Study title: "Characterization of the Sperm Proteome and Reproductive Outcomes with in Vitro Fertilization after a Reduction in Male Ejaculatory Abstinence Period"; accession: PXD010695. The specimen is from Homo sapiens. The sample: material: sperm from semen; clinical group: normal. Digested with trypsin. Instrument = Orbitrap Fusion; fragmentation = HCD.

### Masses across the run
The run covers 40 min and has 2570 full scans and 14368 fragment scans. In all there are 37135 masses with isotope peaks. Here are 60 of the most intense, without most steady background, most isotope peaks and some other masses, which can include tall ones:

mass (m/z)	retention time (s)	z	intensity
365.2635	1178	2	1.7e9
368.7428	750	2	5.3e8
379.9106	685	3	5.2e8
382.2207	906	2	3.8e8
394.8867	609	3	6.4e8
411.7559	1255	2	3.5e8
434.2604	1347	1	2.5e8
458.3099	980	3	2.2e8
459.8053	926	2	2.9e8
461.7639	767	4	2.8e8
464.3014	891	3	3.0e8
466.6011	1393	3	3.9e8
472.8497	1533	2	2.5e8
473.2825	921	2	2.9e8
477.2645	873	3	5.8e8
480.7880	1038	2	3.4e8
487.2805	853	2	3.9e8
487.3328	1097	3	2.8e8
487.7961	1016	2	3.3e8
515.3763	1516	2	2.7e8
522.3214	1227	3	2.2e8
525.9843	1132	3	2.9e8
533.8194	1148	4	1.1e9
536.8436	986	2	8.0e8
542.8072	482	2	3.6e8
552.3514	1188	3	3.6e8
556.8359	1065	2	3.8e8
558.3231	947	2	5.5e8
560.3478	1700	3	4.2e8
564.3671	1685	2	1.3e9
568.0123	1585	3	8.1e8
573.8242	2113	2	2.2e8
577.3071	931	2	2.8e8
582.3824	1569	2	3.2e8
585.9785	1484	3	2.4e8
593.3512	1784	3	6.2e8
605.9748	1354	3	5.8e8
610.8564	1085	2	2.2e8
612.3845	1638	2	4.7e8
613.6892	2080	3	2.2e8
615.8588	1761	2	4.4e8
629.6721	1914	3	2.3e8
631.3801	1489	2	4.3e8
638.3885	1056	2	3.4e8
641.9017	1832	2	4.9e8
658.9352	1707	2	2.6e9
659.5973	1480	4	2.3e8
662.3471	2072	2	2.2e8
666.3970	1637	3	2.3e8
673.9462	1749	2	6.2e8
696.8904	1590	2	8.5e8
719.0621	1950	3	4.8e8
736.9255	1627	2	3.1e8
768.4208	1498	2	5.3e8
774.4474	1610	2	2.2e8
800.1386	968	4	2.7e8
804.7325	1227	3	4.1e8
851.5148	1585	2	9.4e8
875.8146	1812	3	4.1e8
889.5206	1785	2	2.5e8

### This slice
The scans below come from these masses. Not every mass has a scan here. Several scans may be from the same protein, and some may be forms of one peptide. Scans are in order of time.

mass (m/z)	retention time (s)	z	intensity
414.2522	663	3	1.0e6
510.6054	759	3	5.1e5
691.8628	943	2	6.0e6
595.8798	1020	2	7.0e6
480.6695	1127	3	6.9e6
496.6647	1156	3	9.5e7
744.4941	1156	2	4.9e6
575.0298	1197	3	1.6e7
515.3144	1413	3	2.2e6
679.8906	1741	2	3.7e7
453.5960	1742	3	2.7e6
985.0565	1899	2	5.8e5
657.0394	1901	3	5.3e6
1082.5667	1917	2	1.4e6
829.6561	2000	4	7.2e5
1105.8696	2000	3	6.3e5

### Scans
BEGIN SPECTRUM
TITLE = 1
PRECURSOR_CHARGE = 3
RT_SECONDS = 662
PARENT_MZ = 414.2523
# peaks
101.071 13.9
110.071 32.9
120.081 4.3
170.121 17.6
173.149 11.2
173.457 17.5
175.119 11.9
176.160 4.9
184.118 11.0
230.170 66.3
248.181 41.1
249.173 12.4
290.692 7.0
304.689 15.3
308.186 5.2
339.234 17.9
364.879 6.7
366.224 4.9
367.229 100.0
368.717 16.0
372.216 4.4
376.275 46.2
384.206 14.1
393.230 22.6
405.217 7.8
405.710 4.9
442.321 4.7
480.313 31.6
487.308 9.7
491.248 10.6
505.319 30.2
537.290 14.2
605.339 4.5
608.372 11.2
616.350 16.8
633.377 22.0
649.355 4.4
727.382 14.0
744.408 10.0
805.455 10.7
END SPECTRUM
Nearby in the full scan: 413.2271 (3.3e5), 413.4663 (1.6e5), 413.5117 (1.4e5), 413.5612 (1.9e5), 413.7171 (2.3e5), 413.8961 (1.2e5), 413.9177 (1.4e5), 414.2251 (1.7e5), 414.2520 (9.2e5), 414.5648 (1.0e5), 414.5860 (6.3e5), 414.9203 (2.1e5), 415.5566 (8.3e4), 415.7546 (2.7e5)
Assignment: [TMT6plex]-LHQAGEK[TMT6plex]
Estimated probability: 65%
Next best: [TMT6plex]-HLQAGEK[TMT6plex] 20%
From: WD repeat-containing protein 87 (WDR87, Q6ZQQ6), if the peptide is right
Fragment ions under the best match: whole tag 230.170 | y1 376.275 | immonium H 110.071 | b2 480.313 | y2 505.319 | y4 633.377 | y4-NH3 616.350 | b5^2 368.717 | b3^2 304.689 | immonium Q 101.071 | b3 608.372 | y5-NH3 744.408 | y2-H2O 487.308 | y4-H2O^2 308.186 | y5-H2O^2 372.216

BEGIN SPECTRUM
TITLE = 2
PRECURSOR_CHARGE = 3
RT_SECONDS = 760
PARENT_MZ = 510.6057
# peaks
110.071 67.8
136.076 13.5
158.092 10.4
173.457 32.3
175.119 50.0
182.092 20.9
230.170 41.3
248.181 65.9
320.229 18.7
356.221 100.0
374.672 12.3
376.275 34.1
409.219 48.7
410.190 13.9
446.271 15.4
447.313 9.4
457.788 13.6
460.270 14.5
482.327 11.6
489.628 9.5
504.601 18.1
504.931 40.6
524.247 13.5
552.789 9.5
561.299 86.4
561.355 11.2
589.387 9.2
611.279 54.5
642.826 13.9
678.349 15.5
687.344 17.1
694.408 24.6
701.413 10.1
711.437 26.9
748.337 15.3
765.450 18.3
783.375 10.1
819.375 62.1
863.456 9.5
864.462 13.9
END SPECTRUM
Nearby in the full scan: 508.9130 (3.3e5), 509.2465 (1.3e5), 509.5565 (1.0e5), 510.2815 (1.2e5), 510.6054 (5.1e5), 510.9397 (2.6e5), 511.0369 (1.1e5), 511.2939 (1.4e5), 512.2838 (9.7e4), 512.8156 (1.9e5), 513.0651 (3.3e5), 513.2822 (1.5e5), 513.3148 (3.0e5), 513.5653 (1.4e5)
Assignment: [TMT6plex]-RLPDAHSDYAR
Estimated probability: 99%
From: RNA-binding protein 14 (RBM14, Q96PK6)
Fragment ions: b4^2 356.221 | b8^2 561.299 | immonium H 110.071 | y7 819.375 | y5 611.279 | y1 175.119 | y3 409.219 | whole tag 230.170 | p-NH3^3 504.931 | b4 711.437 | b4-NH3 694.408 | b5-NH3 765.450 | p-H2O^3 504.601 | b10^2 678.349 | y6 748.337 | b6^2 460.270 | y7^2 410.190 | b9^2 642.826 | y4 524.247 | immonium Y 136.076 | y6^2 374.672 | b2-NH3 482.327 | y1-NH3 158.092 | b8-NH3^2 552.789

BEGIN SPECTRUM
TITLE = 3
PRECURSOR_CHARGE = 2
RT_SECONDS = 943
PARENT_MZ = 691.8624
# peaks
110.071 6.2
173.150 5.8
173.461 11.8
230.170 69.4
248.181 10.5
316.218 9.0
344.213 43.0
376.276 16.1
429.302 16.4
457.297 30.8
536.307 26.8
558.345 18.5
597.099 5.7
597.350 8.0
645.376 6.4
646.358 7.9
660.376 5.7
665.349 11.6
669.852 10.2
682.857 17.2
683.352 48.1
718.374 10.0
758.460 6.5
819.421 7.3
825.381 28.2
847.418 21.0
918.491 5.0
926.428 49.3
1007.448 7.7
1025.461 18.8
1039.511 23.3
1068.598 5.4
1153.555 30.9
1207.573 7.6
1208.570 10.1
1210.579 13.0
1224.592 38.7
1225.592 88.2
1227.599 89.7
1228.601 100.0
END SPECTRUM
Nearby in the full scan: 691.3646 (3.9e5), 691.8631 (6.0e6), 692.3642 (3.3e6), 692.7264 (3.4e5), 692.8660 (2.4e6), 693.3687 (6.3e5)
Assignment: [TMT6plex]-NLTC[Carbamidomethyl]EC[Carbamidomethyl]K[TMT6plex]
Estimated probability: 99%
From: Testis-specific serine/threonine-protein kinase 2 (TSSK2, Q96PF2)
Fragment ions: whole tag 230.170 | y5 926.428 | p-NH3^2 683.352 | b1 344.213 | b2 457.297 | y4 825.381 | y2 536.307 | y6 1039.511 | b5 847.418 | b3 558.345 | p-H2O^2 682.857 | a2 429.302 | y1 376.276 | y3 665.349 | b4 718.374 | a1 316.218 | b6 1007.448 | a5 819.421

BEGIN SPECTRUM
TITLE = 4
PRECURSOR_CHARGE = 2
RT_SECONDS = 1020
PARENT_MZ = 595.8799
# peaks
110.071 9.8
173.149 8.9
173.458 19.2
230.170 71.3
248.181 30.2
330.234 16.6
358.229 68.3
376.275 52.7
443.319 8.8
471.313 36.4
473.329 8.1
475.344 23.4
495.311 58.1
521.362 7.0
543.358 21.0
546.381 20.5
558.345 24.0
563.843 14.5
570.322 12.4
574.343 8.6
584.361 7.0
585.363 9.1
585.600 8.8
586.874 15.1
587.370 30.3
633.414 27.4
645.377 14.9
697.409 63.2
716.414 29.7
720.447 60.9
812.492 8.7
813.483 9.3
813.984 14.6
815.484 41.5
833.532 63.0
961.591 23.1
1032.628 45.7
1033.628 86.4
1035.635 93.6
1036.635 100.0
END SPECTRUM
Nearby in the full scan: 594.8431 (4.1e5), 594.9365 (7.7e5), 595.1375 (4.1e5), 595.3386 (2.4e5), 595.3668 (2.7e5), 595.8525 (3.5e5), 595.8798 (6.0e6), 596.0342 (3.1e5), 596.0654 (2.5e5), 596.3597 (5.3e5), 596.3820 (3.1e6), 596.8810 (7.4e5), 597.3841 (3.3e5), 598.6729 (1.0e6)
Assignment: [TMT6plex]-QLSSAVK[TMT6plex]
Estimated probability: 99%
From: Testis-specific serine/threonine-protein kinase 2 (TSSK2, Q96PF2)
Fragment ions: whole tag 230.170 | b1 358.229 | y6 833.532 | y5 720.447 | y1 376.275 | b6 815.484 | b2 471.313 | p-NH3^2 587.370 | b5 716.414 | y4 633.414 | b3 558.345 | y2 475.344 | y3 546.381 | a1 330.234 | p-H2O^2 586.874 | b4 645.377 | a2 443.319

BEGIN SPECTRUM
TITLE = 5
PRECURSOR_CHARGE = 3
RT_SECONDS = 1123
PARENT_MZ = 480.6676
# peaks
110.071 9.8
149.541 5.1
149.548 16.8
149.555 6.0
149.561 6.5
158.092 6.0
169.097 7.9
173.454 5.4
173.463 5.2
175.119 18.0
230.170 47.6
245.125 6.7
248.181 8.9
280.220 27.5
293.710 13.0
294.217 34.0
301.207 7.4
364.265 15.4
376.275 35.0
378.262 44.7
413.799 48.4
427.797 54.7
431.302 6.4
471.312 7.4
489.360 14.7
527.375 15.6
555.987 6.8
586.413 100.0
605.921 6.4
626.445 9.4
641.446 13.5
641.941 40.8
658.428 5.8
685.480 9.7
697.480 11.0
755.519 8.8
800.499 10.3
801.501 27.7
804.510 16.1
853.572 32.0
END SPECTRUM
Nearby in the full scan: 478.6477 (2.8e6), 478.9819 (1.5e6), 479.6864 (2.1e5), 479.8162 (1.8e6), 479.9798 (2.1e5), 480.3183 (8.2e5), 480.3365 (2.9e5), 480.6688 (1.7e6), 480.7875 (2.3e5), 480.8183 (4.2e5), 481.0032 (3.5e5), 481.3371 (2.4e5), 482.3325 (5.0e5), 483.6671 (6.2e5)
Assignment: [TMT6plex]-K[TMT6plex]PAVPLK[TMT6plex]
Estimated probability: 99%
From: Enkurin (ENKUR, Q8TC29)
Fragment ions: y3 586.413 | b4^2 427.797 | whole tag 230.170 | b3^2 378.262 | y1 376.275 | b1^2 294.217 | y6 853.572 | y2 489.360 | y3^2 293.710 | y4 685.480 | b3 755.519 | int. PA 169.097

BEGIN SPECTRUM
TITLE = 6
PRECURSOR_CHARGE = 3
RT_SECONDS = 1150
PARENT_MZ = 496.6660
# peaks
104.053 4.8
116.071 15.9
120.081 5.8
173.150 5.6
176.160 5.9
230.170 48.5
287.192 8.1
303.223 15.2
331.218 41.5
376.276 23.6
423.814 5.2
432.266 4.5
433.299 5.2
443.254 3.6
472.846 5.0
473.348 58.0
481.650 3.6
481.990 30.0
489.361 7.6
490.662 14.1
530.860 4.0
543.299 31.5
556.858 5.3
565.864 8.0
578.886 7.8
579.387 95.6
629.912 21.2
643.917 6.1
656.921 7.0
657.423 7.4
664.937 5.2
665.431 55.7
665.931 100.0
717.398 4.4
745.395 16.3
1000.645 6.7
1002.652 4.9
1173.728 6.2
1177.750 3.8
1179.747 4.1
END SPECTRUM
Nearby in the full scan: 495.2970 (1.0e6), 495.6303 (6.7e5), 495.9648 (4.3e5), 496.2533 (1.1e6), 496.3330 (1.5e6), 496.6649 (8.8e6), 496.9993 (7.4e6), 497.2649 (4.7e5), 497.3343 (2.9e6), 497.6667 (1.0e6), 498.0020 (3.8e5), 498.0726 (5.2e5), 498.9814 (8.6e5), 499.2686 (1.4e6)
Assignment: [TMT6plex]-TPDVLK[TMT6plex]K[TMT6plex]
Estimated probability: 95%
From: Stress-induced-phosphoprotein 1 (STIP1, P31948)
Fragment ions: y6^2 579.387 | y4^2 473.348 | whole tag 230.170 | b1 331.218 | b3 543.299 | y1 376.276 | a1 303.223 | p-H2O^3 490.662 | b6^2 556.858 | y3^2 423.814 | y5^2 530.860

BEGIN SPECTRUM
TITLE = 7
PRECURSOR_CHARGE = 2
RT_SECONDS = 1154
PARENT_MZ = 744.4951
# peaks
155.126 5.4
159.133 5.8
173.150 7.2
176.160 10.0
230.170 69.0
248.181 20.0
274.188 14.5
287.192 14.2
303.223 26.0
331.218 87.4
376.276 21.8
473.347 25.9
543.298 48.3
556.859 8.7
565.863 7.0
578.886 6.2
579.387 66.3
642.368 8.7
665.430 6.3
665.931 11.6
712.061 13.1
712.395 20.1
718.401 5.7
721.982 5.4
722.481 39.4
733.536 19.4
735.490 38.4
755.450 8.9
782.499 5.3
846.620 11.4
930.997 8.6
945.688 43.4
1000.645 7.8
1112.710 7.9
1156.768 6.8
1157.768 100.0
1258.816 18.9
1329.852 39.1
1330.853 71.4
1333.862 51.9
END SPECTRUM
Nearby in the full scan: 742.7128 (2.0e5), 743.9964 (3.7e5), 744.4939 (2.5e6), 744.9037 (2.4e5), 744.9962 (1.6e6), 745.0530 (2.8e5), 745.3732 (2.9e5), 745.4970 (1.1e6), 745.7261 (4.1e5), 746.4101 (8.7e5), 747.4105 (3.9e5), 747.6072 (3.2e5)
The same neutral mass as scan 6, in a different charge state and at about the same time. Recurring here: scan 6's b1, b3, b6^2, y1, y4^2 and y6^2.
Assignment: [TMT6plex]-TPDVLK[TMT6plex]K[TMT6plex]
Estimated probability: 99%
From: Stress-induced-phosphoprotein 1 (STIP1, P31948)
Fragment ions: y6 1157.768 | b1 331.218 | whole tag 230.170 | y6^2 579.387 | b3 543.298 | y4 945.688 | p-H2O^2 735.490 | a1 303.223 | y4^2 473.347 | y1 376.276 | y2 733.536 | y3 846.620 | b5 755.450 | b6^2 556.859 | b4 642.368 | b6 1112.710 | int. PDVLK[TMT6plex] 782.499

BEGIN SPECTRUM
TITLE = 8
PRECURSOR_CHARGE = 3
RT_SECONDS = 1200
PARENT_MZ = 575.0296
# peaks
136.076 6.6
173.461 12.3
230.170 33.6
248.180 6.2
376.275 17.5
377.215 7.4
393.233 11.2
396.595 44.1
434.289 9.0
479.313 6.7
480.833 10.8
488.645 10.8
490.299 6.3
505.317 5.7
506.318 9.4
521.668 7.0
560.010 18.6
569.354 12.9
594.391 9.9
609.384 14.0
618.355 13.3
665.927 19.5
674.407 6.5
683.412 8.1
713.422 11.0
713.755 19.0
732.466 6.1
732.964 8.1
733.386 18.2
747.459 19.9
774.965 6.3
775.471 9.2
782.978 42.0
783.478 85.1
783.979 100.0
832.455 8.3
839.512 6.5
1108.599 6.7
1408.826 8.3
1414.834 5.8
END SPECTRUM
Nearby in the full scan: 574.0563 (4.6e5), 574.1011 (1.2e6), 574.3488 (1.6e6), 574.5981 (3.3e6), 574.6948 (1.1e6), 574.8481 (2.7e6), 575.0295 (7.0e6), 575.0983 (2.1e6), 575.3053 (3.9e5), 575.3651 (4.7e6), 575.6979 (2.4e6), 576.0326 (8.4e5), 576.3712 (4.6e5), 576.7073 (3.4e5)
Assignment: [TMT6plex]-YIQENLK[TMT6plex]K[TMT6plex]
Estimated probability: 99%
From: Enkurin (ENKUR, Q8TC29)
Fragment ions: whole tag 230.170 | y7^2 665.927 | y1 376.275 | y6^2 609.384 | p-NH3^3 569.354 | b1 393.233 | y4^2 480.833 | b2 506.318 | immonium Y 136.076 | b7^2 674.407

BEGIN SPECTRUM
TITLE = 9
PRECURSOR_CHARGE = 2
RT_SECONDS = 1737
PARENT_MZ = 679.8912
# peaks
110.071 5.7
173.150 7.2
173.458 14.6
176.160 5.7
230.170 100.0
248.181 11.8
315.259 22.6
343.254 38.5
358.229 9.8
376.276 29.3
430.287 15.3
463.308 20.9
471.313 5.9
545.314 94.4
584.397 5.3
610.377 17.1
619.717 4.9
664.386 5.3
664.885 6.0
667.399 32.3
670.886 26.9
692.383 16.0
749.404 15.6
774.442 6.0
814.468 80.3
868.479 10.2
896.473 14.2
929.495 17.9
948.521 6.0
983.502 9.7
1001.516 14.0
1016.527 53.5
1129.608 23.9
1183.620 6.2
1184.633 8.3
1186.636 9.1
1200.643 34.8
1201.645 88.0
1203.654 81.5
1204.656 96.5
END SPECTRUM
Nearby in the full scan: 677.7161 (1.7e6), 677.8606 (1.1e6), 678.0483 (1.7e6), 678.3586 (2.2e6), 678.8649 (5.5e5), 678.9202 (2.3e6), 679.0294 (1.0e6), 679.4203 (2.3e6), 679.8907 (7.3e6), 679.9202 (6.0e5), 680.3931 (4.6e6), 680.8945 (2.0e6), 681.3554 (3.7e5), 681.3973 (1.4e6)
Assignment: [TMT6plex]-LSDFGFSK[TMT6plex]
Estimated probability: 99%
From: Testis-specific serine/threonine-protein kinase 2 (TSSK2, Q96PF2)
Fragment ions: whole tag 230.170 | b3 545.314 | y5 814.468 | y7 1016.527 | b1 343.254 | y4 667.399 | y1 376.276 | p-H2O^2 670.886 | a1 315.259 | y2 463.308 | y6 929.495 | y3 610.377 | b4 692.383 | b5 749.404 | b2 430.287 | b6 896.473 | a6 868.479 | b7 983.502 | a4 664.386

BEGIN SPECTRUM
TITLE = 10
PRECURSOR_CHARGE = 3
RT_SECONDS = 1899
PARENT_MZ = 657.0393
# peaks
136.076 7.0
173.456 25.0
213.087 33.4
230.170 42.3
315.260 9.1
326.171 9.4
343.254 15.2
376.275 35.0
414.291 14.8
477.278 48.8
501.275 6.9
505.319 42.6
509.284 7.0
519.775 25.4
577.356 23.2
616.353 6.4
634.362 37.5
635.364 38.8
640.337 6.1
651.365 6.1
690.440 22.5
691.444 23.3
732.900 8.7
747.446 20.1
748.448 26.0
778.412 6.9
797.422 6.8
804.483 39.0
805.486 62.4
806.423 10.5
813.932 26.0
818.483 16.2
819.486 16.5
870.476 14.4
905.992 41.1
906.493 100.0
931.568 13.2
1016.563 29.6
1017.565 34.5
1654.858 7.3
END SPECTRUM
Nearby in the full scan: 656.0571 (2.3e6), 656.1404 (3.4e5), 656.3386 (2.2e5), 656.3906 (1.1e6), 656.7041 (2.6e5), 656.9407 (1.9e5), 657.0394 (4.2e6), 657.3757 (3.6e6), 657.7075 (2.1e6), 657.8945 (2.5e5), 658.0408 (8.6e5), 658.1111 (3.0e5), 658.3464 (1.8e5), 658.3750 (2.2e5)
Assignment: [TMT6plex]-LAYINPDLALEEK[TMT6plex] + a sodium ion in place of a proton (+21.982 Da) (site open)
Estimated probability: 90%
From: Stress-induced-phosphoprotein 1 (STIP1, P31948)
Fragment ions: y2 505.319 | whole tag 230.170 | b5 804.483 | y3 634.362 | y1 376.275 | y12^2 813.932 | b3 577.356 | b4 690.440 | y4 747.446 | y5 iso1 819.486 | y5 818.483 | b1 343.254 | b2 414.291 | y6 931.568 | a1 315.260 | immonium Y 136.076 | y11^2 778.412 | y3-H2O 616.353 | y9^2 640.337 | p-NH3^3 651.365

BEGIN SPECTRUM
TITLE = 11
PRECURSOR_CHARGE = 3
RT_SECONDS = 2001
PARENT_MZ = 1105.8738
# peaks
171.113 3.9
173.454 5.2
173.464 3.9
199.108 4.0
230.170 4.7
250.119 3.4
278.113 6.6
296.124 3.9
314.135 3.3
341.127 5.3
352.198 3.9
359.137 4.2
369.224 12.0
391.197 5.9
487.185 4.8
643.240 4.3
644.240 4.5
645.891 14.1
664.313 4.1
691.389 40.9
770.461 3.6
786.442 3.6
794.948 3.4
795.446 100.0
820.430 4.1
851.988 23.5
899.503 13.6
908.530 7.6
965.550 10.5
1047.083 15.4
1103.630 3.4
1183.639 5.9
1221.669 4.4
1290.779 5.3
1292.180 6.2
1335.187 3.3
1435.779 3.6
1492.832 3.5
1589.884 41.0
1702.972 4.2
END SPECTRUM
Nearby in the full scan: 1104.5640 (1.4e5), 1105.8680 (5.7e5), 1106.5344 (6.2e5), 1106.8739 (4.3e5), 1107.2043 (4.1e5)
Assignment: [Acetyl]-MDPTC[Carbamidomethyl]SSEC[Carbamidomethyl]IYNLIPSDLK[TMT6plex]EPPQPPR
Estimated probability: 99%
From: Enkurin (ENKUR, Q8TC29)
Fragment ions: y12^2 795.446 | y12 1589.884 | y6 691.389 | y13^2 851.988 | y16^2 1047.083 | y9^2 645.891 | int. PSDLK[TMT6plex]E 899.503 | y3 369.224 | y15^2 965.550 | y14^2 908.530 | int. YN 278.113 | int. IYN 391.197 | y18^2 1183.639 | y9 1290.779 | int. PTC[Carbamidomethyl]-H2O 341.127 | b4 487.185 | whole tag 230.170 | y13 1702.972 | int. PTC[Carbamidomethyl] 359.137 | y7 820.430 | int. PT 199.108 | int. PT-CO 171.113 | y3-NH3 352.198 | int. DPT-H2O 296.124 | y12-H2O^2 786.442 | int. PSDLK[TMT6plex] 770.461 | y11 1492.832 | y17^2 1103.630 | int. YN-CO 250.119 | int. DPT 314.135 | y21^2 1335.187

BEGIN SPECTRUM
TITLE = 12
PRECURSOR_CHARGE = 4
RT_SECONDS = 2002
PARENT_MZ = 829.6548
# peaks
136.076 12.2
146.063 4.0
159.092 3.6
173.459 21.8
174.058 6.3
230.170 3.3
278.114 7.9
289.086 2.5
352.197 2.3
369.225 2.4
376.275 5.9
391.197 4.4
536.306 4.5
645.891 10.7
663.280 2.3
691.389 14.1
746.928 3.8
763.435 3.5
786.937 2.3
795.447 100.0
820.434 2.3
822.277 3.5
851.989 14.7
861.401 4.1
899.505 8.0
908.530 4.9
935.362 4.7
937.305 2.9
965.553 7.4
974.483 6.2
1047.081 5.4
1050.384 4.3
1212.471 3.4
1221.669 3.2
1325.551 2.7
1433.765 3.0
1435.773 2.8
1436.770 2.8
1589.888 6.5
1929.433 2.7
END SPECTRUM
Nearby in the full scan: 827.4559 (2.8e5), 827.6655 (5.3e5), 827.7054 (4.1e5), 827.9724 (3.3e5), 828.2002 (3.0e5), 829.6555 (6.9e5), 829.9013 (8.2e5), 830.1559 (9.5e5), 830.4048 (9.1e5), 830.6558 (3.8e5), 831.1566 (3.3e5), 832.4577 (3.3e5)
The same neutral mass as scan 11, in a different charge state and at about the same time. The peaks in common include that scan's y7, y9^2, y12, y12^2, y13^2, y14^2, y15^2 and y16^2.
Assignment: [Acetyl]-MDPTC[Carbamidomethyl]SSEC[Carbamidomethyl]IYNLIPSDLK[TMT6plex]EPPQPPR
Estimated probability: 90%
From: Enkurin (ENKUR, Q8TC29)
Fragment ions: y12^2 795.447 | y13^2 851.989 | y6 691.389 | immonium Y 136.076 | y9^2 645.891 | int. PSDLK[TMT6plex]E 899.505 | int. YN 278.114 | y15^2 965.553 | y12 1589.888 | b1 174.058 | y16^2 1047.081 | y14^2 908.530 | int. IYN 391.197 | a1 146.063 | whole tag 230.170 | b2 289.086 | y3 369.225 | y7 820.434 | y3-NH3 352.197 | y12-NH3^2 786.937

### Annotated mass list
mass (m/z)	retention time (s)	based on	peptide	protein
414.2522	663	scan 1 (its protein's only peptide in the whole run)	[TMT6plex]-LHQAGEK[TMT6plex] (uncertain)	WDR87, if the peptide is right (rests on one peptide)
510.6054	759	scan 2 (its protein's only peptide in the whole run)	[TMT6plex]-RLPDAHSDYAR	RBM14 (rests on one peptide)
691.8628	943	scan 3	[TMT6plex]-NLTC[Carbamidomethyl]EC[Carbamidomethyl]K[TMT6plex]	TSSK2
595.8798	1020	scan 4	[TMT6plex]-QLSSAVK[TMT6plex]	TSSK2
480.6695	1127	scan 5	[TMT6plex]-K[TMT6plex]PAVPLK[TMT6plex]	ENKUR
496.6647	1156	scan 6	[TMT6plex]-TPDVLK[TMT6plex]K[TMT6plex]	STIP1
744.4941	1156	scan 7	[TMT6plex]-TPDVLK[TMT6plex]K[TMT6plex]	STIP1
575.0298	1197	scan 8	[TMT6plex]-YIQENLK[TMT6plex]K[TMT6plex]	ENKUR
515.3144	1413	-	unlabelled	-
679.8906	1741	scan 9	[TMT6plex]-LSDFGFSK[TMT6plex]	TSSK2
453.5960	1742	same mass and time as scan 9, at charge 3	[TMT6plex]-LSDFGFSK[TMT6plex]	TSSK2
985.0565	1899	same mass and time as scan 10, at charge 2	[TMT6plex]-LAYINPDLALEEK[TMT6plex], carrying a sodium ion in place of a proton (+21.982 Da) at an undetermined site	STIP1
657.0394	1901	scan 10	[TMT6plex]-LAYINPDLALEEK[TMT6plex] plus a sodium ion in place of a proton (+21.982 Da), site not determined	STIP1
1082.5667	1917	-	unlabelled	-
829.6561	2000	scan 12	[Acetyl]-MDPTC[Carbamidomethyl]SSEC[Carbamidomethyl]IYNLIPSDLK[TMT6plex]EPPQPPR	ENKUR
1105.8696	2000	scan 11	[Acetyl]-MDPTC[Carbamidomethyl]SSEC[Carbamidomethyl]IYNLIPSDLK[TMT6plex]EPPQPPR	ENKUR

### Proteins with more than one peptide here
- Scans 3, 4 and 9: 3 peptides of Testis-specific serine/threonine-protein kinase 2 (TSSK2, Q96PF2). These scans cover residues 119-125, 152-159 and 240-246 of its 358 residues.
- Scans 5, 8, 11 and 12: 3 peptides of Enkurin (ENKUR, Q8TC29). These scans cover residues 1-26, 85-91 and 175-182 of its 256 residues.
- Scans 6, 7 and 10: 2 peptides of Stress-induced-phosphoprotein 1 (STIP1, P31948). These scans cover residues 332-338 and 352-364 of its 543 residues.